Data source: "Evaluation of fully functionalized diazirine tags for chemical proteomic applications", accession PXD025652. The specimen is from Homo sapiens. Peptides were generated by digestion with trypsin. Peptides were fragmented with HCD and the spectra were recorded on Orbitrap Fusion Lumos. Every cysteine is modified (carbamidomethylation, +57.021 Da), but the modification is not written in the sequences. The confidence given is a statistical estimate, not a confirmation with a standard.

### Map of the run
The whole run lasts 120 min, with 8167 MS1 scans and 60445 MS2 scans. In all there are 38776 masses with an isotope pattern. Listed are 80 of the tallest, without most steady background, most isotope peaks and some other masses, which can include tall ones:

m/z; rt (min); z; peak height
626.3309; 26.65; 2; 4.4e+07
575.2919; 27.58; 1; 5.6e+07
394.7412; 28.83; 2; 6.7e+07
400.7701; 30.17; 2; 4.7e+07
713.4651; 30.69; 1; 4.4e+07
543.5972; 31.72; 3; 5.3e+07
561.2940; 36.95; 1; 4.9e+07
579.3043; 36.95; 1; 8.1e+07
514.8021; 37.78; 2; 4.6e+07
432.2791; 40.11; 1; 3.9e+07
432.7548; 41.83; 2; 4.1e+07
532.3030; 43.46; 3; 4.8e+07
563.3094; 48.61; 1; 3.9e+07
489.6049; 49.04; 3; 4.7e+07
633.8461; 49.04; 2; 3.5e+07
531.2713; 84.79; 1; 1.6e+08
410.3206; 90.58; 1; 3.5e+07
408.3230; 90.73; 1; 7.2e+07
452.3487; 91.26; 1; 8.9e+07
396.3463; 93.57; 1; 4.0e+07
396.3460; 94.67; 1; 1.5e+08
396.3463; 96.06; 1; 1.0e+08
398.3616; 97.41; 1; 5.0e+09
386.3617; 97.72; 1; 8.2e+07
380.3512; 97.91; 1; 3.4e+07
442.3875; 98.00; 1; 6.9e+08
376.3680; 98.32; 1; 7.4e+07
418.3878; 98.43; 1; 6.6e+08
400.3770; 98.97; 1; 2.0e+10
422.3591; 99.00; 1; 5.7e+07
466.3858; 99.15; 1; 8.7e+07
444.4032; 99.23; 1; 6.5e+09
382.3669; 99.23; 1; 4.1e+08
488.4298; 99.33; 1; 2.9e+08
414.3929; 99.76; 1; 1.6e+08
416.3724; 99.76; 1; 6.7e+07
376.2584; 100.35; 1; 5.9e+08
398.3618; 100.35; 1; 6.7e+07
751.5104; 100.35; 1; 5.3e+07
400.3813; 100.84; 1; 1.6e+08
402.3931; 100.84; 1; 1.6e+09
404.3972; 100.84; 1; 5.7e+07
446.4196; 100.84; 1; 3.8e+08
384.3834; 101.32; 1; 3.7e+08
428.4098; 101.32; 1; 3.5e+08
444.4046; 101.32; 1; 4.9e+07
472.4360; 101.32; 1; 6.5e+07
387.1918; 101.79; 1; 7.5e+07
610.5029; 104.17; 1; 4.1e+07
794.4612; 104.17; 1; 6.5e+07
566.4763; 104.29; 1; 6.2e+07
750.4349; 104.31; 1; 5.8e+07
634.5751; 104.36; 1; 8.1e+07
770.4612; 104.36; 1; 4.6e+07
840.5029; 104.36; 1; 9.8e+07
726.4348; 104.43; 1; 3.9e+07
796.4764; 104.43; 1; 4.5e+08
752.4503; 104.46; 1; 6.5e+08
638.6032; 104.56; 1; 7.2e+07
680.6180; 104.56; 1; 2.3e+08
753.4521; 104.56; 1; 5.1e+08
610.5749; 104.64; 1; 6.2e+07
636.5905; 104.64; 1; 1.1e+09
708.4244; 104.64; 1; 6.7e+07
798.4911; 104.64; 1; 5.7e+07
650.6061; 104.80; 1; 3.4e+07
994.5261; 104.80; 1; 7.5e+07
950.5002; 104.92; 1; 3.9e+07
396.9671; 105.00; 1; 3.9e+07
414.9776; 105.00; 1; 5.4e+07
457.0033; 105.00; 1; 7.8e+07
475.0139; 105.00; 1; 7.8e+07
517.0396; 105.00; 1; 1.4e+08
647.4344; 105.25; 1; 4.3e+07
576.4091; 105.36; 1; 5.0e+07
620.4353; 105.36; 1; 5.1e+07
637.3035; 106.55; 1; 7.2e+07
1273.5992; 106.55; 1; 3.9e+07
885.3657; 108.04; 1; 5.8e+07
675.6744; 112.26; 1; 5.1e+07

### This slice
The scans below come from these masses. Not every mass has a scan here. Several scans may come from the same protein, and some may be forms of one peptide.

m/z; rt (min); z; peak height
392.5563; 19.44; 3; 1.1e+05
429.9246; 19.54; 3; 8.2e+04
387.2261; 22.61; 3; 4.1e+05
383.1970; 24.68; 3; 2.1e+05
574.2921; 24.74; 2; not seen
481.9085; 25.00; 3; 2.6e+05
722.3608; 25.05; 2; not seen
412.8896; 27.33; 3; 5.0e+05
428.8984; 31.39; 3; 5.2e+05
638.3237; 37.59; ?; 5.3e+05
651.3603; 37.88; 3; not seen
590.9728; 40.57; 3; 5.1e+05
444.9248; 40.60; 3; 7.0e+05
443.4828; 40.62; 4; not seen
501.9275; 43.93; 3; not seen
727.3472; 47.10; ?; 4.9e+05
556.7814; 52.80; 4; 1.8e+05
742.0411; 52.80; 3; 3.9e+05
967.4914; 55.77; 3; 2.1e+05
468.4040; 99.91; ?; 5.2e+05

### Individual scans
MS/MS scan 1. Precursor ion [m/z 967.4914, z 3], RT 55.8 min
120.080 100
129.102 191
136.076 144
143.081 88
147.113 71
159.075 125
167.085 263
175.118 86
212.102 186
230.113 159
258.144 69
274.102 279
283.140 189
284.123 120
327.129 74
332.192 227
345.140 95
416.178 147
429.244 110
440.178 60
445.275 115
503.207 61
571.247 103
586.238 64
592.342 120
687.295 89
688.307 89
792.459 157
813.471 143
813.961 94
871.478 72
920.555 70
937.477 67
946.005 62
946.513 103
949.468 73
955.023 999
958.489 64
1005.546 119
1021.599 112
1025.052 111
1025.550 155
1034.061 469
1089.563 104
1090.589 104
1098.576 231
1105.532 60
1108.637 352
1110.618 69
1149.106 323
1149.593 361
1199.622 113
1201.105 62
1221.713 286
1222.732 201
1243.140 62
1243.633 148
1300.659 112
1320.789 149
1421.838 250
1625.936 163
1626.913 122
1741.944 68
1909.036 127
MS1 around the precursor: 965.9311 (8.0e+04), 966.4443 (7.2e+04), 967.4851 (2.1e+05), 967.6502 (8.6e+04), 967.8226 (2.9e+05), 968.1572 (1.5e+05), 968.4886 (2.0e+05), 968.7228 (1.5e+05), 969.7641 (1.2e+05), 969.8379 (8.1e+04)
Interpreted peaks: imm F 120.080; y1-H2O 129.102; b2 143.081; y1 147.113; internal-AS 159.075; b3-H2O 212.102; b3 230.113; y2-NH3 258.144; internal-SAD 274.102; b4-H2O 283.140; internal-PAD 284.123; y3 332.192; internal-ASAD 345.140; b5 416.178; y4 445.275; b6 503.207; b7-H2O 586.238; y5 592.342; b8-H2O 687.295; y7 792.459; y15++ 813.471; y8 920.555; y18-H2O++ 946.005; y18-NH3++ 946.513; y18++ 955.023; y19++ 1005.546; y9 1021.599; y20-H2O++ 1025.052; y20-NH3++ 1025.550; y20++ 1034.061; y21-H2O++ 1089.563; y21++ 1098.576; y10 1108.637; y22++ 1149.106; y23++ 1199.622; y11 1221.713; y24++ 1243.140; y24++ M+1 1243.633; y25++ 1300.659; y12 1320.789; y13 1421.838; y15 1625.936; y18 1909.036
Candidate sequences:
#1 AASADSTTEGTPADGFTVLSTKSLFLGQK - 99%
Protein: Core histone macro-H2A.1 (MACROH2A1, O75367)

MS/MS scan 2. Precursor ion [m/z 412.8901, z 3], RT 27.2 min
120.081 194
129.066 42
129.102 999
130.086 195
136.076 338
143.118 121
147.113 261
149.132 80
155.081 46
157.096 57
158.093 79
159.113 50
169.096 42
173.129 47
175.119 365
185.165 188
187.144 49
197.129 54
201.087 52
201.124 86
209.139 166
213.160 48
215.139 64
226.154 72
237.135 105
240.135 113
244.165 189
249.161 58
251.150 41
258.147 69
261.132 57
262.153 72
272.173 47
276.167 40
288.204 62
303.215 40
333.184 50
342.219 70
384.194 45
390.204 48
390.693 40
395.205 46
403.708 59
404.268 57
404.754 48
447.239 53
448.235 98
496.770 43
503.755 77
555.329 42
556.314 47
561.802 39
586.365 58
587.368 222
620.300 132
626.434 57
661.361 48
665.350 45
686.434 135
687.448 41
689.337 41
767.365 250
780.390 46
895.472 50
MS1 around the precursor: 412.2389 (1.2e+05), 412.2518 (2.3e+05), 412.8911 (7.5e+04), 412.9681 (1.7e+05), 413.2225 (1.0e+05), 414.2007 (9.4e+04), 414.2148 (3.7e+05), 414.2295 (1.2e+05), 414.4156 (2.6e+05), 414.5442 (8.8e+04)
Interpreted peaks: imm F 120.081; y1-NH3 158.093; y1 175.119; a2 185.165; b2 213.160; y2 276.167; y6++ 384.194; y3 390.204; y7++ 448.235; y8-H2O++ 503.755; y5 620.300; y6 767.365; y7 895.472
Candidate sequences:
#1 VIEKFTENTR - 99%
Protein: Replication factor C subunit 5 (RFC5, P40937)

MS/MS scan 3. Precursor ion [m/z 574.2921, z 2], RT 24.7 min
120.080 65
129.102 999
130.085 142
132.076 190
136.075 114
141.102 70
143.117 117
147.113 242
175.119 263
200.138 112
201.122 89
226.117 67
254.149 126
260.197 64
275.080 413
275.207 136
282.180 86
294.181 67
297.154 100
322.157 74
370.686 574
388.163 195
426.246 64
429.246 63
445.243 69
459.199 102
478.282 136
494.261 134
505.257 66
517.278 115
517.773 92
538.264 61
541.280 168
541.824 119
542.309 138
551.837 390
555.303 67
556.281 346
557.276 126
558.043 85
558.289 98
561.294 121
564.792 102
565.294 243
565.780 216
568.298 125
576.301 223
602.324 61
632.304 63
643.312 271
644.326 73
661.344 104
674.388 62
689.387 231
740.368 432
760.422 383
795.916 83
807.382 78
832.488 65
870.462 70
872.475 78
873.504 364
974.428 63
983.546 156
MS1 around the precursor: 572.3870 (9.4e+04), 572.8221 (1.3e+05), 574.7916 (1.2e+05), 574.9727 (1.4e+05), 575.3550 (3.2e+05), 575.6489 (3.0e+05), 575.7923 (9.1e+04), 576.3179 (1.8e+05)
Interpreted peaks: y1-H2O 129.102; y1-NH3 130.085; y1 147.113; b2 275.080; y2 275.207; b3 388.163; b4 459.199; y4 505.257; y9++ 517.278; y5-H2O 558.289; precursor-H2O++ 565.294; precursor-NH3++ 565.780; y5 576.301; b6 643.312; y6 689.387; y7 760.422; y8 873.504
Candidate sequences:
#1 NCLALADDKK - 99%
Protein: Core histone macro-H2A.1 (MACROH2A1, O75367)

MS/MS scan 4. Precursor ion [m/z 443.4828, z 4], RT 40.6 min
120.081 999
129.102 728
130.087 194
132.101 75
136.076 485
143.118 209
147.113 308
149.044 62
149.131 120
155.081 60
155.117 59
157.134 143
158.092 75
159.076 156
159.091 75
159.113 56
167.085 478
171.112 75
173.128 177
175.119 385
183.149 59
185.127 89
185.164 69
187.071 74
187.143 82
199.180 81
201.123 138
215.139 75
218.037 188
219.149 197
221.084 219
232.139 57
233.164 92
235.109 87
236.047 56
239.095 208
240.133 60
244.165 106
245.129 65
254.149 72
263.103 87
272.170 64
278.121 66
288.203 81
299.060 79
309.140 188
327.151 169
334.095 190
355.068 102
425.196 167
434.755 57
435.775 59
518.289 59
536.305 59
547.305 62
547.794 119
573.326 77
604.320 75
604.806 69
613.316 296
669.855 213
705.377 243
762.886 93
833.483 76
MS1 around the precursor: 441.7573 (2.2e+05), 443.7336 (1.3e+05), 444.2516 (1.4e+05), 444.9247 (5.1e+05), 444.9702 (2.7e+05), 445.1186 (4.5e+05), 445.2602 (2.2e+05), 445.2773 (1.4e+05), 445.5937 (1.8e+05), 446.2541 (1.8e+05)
Interpreted peaks: imm F 120.081; y1-H2O 129.102; y1-NH3 130.087; y1 147.113; y2-NH3 201.123; a2 219.149; y9++ 547.794; y10-NH3++ 604.806; y10++ 613.316; y11++ 669.855; y6 705.377; y13++ 762.886
Candidate sequences:
#1 VFDAIMNFKKEETAK - 99%
Protein: Elongation factor 2 (EEF2, P13639)

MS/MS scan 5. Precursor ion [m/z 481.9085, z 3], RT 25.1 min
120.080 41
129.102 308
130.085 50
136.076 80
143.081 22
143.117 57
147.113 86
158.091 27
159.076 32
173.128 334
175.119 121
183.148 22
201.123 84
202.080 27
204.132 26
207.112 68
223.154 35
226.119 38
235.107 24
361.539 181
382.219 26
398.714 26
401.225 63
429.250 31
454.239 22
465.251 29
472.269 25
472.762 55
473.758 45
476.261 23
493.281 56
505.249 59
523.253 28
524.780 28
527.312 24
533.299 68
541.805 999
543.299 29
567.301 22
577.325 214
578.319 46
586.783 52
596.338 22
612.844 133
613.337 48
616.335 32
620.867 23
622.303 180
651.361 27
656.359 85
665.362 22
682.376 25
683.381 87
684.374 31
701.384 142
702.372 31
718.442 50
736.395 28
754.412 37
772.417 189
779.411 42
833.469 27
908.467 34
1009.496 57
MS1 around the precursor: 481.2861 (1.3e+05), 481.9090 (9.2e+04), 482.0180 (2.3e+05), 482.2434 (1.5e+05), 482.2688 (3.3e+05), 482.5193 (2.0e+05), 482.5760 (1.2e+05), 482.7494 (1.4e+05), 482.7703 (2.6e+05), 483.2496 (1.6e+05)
Interpreted peaks: y1-H2O 129.102; y1-NH3 130.085; imm Y 136.076; y1 147.113; a2 173.128; b2 201.123; y2 204.132; y9++ 505.249; y5 523.253; y10++ 586.783; y11++ 622.303; y7 779.411; y9 1009.496
Candidate sequences:
#1 TVAYTEQKMTSGK - 99%
Protein: Protein disulfide-isomerase A3 (PDIA3, P30101)

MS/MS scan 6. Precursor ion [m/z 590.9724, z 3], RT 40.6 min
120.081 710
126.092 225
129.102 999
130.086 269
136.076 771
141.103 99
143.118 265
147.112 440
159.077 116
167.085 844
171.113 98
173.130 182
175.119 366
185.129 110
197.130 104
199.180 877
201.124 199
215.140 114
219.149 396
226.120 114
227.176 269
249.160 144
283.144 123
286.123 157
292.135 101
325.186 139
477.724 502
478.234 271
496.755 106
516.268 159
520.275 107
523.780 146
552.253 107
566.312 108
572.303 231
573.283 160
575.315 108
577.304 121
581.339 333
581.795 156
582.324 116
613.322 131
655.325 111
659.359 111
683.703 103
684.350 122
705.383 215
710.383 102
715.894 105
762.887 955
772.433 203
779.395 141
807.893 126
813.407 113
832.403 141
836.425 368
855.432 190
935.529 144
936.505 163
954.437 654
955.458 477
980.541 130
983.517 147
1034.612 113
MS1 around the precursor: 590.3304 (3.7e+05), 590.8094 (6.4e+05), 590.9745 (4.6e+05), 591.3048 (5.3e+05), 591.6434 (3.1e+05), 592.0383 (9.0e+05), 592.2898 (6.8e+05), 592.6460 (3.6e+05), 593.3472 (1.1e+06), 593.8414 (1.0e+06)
The same neutral mass as scan 4, in a different charge state and at about the same time. Recurring here: that scan's y1, y6, y10++ and y13++.
Interpreted peaks: imm F 120.081; y1-H2O 129.102; y1-NH3 130.086; y1 147.112; y2-NH3 201.124; a2 219.149; y10++ 613.322; y6 705.383; y13++ 762.887; y14++ 836.425; y8 980.541
Candidate sequences:
#1 VFDAIMNFKKEETAK - 90%
Protein: Elongation factor 2 (EEF2, P13639)

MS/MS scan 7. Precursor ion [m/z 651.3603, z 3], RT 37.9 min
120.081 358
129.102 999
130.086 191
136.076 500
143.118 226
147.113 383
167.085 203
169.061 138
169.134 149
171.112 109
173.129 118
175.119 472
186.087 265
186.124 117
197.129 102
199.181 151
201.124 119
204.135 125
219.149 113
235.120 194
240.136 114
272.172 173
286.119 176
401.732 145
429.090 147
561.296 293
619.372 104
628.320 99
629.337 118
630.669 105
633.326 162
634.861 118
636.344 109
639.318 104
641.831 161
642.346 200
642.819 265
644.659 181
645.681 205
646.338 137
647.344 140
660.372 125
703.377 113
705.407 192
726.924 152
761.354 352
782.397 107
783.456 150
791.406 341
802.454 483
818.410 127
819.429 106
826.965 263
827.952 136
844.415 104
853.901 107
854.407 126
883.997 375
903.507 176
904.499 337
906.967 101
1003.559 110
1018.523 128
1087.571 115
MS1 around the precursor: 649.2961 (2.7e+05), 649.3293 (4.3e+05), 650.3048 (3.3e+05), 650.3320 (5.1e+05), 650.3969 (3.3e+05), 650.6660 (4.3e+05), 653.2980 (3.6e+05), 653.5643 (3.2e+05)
Interpreted peaks: y1-H2O 129.102; y1-NH3 130.086; y1 147.113; b2-NH3 169.061; b2 186.087; y2-H2O 186.124; y2 204.135; y7 561.296; y13++ 634.861; y8-H2O 642.346; precursor-NH3+++ 645.681; y8 660.372; y15++ 726.924; y16++ 783.456; y9 791.406; y17++ 826.965; y18++ 883.997; y10 904.499; y11 1003.559
Candidate sequences:
#1 GQNSLALHKVIMVGSGGVGK - 99%
Protein: Ras-related protein Ral-A (RALA, P11233)

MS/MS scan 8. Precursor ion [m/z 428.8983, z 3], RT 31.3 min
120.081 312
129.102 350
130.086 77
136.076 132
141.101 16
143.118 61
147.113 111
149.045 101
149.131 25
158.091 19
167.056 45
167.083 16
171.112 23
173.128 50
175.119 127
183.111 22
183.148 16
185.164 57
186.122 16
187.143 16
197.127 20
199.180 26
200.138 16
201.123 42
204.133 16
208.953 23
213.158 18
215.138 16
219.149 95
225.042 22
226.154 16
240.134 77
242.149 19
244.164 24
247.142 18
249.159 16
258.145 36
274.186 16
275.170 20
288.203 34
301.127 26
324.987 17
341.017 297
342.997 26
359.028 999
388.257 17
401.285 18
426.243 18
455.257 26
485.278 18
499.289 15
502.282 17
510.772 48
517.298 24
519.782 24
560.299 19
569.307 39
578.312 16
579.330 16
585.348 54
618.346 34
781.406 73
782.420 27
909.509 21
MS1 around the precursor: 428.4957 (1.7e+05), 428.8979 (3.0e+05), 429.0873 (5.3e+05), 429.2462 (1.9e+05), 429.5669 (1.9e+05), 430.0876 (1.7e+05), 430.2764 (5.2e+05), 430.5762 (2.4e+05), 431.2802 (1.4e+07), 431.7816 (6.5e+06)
Interpreted peaks: imm F 120.081; y1-H2O 129.102; y1-NH3 130.086; imm Y 136.076; y1 147.113; a2 219.149; b2 247.142; y2-NH3 258.145; y2 275.170; y3 388.257; y7++ 455.257; y4-H2O 499.289; y8-H2O++ 510.772; y4 517.298; y8++ 519.782; y9-H2O++ 560.299; y9++ 569.307; y5 618.346; y6 781.406; y7 909.509
Candidate sequences:
#1 FVEKYTELQK - 99%
Protein: Small ribosomal subunit protein mS23 (MRPS23, Q9Y3D9)

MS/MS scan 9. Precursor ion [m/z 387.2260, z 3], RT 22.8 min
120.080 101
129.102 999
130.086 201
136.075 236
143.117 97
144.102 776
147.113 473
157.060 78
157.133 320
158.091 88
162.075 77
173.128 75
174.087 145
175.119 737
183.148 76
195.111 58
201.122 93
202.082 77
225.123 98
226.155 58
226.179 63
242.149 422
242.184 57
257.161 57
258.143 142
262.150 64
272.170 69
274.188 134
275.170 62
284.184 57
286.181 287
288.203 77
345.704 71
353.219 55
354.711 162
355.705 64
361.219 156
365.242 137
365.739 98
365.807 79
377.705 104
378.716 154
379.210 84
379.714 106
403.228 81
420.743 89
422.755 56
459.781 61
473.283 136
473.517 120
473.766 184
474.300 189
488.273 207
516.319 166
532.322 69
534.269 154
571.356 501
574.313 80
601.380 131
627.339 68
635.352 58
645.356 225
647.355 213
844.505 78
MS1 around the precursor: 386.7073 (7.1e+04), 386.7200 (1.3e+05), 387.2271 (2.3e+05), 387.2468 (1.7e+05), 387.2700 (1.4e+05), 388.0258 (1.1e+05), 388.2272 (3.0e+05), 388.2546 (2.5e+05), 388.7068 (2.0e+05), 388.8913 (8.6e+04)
Interpreted peaks: a2 157.133; y1-NH3 158.091; y1 175.119; y2 288.203; y6++ 365.242; b7++ 379.714; y7++ 422.755; y4 473.283; y8++ 488.273; y5 601.380; y7 844.505
Candidate sequences:
#1 AIMDKKANIR - 99%
Protein: Elongation factor 2 (EEF2, P13639)

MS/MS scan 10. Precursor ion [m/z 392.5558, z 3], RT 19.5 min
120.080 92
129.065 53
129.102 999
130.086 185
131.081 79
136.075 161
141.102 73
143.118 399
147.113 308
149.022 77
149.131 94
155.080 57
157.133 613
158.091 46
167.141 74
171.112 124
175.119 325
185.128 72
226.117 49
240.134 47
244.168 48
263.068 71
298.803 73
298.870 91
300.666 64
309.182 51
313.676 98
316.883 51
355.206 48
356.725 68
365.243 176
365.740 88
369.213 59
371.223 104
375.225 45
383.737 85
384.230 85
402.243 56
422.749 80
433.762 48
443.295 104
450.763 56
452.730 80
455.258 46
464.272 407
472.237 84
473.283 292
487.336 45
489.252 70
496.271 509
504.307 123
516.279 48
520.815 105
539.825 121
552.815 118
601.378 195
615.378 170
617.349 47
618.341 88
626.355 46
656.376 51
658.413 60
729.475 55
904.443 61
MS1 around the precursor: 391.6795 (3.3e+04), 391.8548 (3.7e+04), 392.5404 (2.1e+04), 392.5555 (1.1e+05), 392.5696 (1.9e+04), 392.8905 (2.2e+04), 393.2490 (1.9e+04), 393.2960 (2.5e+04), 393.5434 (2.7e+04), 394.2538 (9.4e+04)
Relative to scan 9, the neutral mass is about 15.99 Da heavier. Shared peaks include scan 9's y1, y4, y5, y6++ and y7++. Moved by the same mass, divided by the ion's charge: scan 9's y8++ to 496.271.
Interpreted peaks: a2 157.133; y1-NH3 158.091; y1 175.119; b2 185.128; y6-NH3++ 356.725; y6++ 365.243; precursor-CH4SO+++ 371.223; y3 402.243; y7++ 422.749; y8-CH4SO++ 464.272; y4 473.283; y8++ 496.271; y9-CH4SO++ 520.815; y9++ 552.815; y5 601.378; y6 729.475
Candidate sequences:
#1 AIM(+15.99)DKKANIR - 99%
Protein: Elongation factor 2 (EEF2, P13639)

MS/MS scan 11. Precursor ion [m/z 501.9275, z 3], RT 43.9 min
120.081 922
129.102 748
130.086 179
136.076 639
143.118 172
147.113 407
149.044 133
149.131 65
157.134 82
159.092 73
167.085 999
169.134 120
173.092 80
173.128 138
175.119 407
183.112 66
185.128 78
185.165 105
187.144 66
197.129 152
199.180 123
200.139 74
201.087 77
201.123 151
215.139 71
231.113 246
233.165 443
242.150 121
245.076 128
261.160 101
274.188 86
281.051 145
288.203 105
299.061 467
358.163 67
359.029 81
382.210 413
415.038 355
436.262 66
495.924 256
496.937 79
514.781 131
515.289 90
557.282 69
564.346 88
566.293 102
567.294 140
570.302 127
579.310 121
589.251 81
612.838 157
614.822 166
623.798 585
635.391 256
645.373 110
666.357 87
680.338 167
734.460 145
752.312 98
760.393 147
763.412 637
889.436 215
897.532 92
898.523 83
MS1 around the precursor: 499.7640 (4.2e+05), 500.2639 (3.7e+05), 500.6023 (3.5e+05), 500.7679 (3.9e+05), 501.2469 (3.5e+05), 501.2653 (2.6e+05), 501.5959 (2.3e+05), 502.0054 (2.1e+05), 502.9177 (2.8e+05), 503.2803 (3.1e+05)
Interpreted peaks: imm F 120.081; y1-H2O 129.102; y1-NH3 130.086; imm Y 136.076; y1 147.113; y2-H2O 200.139; y2-NH3 201.123; y4 436.262; precursor-H2O+++ 495.924; y9++ 514.781; y5 564.346; y10-H2O++ 570.302; y10++ 579.310; b5-H2O 589.251; y11++ 614.822; y6 635.391; y7 734.460; b6-H2O 752.312; y8 897.532
Candidate sequences:
#1 QFAEMYVAKFAAK - 99%
Protein: Elongation factor 2 (EEF2, P13639)

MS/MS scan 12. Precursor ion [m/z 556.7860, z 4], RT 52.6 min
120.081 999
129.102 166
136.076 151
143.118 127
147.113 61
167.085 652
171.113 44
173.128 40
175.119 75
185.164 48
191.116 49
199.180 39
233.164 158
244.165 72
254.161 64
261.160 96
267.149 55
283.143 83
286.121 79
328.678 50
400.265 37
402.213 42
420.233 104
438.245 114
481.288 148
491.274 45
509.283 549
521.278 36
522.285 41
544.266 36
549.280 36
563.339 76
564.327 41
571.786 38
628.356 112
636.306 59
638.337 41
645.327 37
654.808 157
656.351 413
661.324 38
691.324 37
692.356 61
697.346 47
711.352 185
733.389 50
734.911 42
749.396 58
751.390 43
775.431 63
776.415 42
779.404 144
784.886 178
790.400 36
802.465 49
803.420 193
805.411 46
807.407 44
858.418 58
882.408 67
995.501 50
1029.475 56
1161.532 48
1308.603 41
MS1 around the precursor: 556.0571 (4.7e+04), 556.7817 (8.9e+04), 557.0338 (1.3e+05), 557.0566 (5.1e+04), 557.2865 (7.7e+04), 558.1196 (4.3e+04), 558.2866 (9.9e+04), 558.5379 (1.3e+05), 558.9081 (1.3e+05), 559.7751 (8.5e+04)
Interpreted peaks: imm F 120.081; y1-H2O 129.102; imm Y 136.076; y1 147.113; internal-FL-CO 233.164; b2 254.161; internal-FL 261.160; b6++ 328.678; b7++ 402.213; b4-H2O 420.233; b4 438.245; a5 481.288; b5-H2O 491.274; b5 509.283; a6 628.356; b6-H2O 638.337; b6 656.351; b7 803.420
Candidate sequences:
#1 RPPSAFFLFCSEYHPKIK - 90%
Protein: High mobility group protein B1-like 1 (HMGB1P1, B2RPK0)

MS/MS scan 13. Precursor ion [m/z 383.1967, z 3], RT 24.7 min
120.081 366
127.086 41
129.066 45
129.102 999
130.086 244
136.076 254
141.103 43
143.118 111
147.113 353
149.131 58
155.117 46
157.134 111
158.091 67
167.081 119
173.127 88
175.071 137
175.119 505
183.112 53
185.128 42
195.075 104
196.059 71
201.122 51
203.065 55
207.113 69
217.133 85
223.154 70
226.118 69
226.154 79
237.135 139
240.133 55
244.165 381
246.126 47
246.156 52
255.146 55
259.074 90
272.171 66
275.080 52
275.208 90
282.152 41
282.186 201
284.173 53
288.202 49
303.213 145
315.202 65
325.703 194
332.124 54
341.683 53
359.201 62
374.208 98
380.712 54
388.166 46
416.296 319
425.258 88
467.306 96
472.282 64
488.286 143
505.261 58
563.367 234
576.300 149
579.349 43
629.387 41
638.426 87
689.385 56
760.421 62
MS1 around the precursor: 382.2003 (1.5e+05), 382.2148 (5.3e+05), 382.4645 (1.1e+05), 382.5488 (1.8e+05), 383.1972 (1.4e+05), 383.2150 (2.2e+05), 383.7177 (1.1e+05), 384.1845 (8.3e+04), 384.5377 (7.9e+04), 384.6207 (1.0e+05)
Same neutral mass as scan 3, in a different charge state and at about the same time. Recurring here: scan 3's b2, b3, y1, y2, y4, y5, y6 and y7.
Interpreted peaks: y1-H2O 129.102; y1-NH3 130.086; y1 147.113; b2 275.080; y2 275.208; y7++ 380.712; b3 388.166; y4 505.261; y5 576.300; y6 689.385; y7 760.421
Candidate sequences:
#1 NCLALADDKK - 90%
Protein: Core histone macro-H2A.1 (MACROH2A1, O75367)

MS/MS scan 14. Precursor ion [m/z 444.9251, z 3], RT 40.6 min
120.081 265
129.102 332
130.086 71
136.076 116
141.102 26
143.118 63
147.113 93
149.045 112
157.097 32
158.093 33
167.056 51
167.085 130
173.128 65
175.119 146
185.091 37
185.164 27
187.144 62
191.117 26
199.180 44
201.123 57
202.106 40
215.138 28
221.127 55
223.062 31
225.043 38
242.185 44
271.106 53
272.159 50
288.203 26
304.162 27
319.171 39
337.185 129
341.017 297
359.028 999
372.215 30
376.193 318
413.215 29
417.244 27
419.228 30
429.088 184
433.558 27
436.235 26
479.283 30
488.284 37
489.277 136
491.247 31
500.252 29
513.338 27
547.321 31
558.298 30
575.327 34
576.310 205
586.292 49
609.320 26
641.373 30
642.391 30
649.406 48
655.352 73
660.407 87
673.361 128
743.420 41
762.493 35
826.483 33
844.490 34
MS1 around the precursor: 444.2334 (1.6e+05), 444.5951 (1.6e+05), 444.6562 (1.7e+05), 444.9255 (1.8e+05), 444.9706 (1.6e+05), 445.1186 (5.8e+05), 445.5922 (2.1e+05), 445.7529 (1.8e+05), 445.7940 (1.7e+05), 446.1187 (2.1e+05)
Interpreted peaks: imm F 120.081; y1-NH3 158.093; y1 175.119; b2 242.185; internal-SIA 272.159; y3 319.171; y7++ 337.185; y4 376.193; internal-SIAF 419.228; y5 489.277; b5 513.338; y6-H2O 558.298; y6 576.310; b6-H2O 642.391; y7-H2O 655.352; b6 660.407; y7 673.361; b8-H2O 826.483; b8 844.490
Candidate sequences:
#1 LKSIAFPSIGSGR - 99%
Protein: Core histone macro-H2A.1 (MACROH2A1, O75367)

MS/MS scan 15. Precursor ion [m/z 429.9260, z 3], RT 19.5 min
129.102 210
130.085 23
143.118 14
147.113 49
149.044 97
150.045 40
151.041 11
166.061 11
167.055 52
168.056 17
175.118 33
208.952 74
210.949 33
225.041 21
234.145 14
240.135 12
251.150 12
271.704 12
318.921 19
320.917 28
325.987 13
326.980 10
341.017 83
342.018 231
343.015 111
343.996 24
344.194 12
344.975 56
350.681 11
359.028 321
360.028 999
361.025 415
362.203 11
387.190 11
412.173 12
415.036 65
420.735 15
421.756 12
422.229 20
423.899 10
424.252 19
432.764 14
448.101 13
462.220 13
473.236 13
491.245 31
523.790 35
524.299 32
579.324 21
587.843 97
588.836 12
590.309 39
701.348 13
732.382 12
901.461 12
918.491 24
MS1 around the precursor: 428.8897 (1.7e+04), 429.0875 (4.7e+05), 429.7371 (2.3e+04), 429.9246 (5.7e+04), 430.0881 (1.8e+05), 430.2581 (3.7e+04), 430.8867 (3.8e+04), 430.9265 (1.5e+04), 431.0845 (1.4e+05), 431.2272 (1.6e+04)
Interpreted peaks: y1-H2O 129.102; y1-NH3 130.085; y1 147.113; y2 234.145; y3-H2O 344.194; y6-H2O++ 350.681; y3 362.203; precursor-NH3+++ 424.252; y4-H2O 473.236; y4 491.245; y9++ 523.790; y10-NH3++ 579.324; y10++ 587.843; y5 590.309; y6-NH3 701.348; y8-NH3 901.461; y8 918.491
Candidate sequences:
#1 IKKTVQVEQSK - 90%
Protein: Septin-7 (SEPTIN7, Q16181)

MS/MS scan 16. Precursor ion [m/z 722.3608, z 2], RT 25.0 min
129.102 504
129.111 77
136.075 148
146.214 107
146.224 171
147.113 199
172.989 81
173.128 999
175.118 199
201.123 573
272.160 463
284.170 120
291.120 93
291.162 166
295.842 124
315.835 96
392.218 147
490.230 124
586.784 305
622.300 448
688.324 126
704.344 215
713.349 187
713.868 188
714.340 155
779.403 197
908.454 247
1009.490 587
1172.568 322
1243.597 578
Same neutral mass as scan 5, in a different charge state and at about the same time. The peaks in common include that scan's b2, y1, y7, y9, y10++ and y11++.
Interpreted peaks: y1-H2O 129.102; imm Y 136.075; y1 147.113; a2 173.128; b2 201.123; b3 272.160; y3 291.162; y4 392.218; y10++ 586.784; y11++ 622.300; precursor-H2O++ 713.349; y7 779.403; y8 908.454; y9 1009.490; y10 1172.568; y11 1243.597
Candidate sequences:
#1 TVAYTEQKMTSGK - 99%
Protein: Protein disulfide-isomerase A3 (PDIA3, P30101)

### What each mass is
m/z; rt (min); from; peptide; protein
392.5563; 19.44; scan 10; AIM(+15.99)DKKANIR; EEF2
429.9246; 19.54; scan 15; IKKTVQVEQSK; SEPTIN7
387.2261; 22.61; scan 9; AIMDKKANIR; EEF2
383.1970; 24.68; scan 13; NCLALADDKK; MACROH2A1
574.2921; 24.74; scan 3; NCLALADDKK; MACROH2A1
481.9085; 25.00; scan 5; TVAYTEQKMTSGK; PDIA3
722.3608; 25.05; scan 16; TVAYTEQKMTSGK; PDIA3
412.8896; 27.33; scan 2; VIEKFTENTR; RFC5
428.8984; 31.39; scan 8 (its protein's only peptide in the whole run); FVEKYTELQK; MRPS23 (rests on one peptide)
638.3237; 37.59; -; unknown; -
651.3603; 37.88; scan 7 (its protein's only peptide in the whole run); GQNSLALHKVIMVGSGGVGK; RALA (rests on one peptide)
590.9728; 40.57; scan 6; VFDAIMNFKKEETAK; EEF2
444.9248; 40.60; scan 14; LKSIAFPSIGSGR; MACROH2A1
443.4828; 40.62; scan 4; VFDAIMNFKKEETAK; EEF2
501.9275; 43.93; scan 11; QFAEMYVAKFAAK; EEF2
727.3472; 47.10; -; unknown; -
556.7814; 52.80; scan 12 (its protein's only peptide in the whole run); RPPSAFFLFCSEYHPKIK; HMGB1P1 (rests on one peptide)
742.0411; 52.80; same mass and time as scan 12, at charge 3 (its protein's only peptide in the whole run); RPPSAFFLFCSEYHPKIK; HMGB1P1 (rests on one peptide)
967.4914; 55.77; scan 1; AASADSTTEGTPADGFTVLSTKSLFLGQK; MACROH2A1
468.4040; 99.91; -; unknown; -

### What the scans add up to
- Scans 1, 3, 13 and 14: 3 peptides of Core histone macro-H2A.1 (MACROH2A1, O75367). These scans cover residues 168-196 and 293-315 of its 369 residues.
- Scans 4, 6, 9, 10 and 11: 3 peptides of Elongation factor 2 (EEF2, P13639). These scans cover residues 11-20, 227-239 and 300-314 of its 858 residues.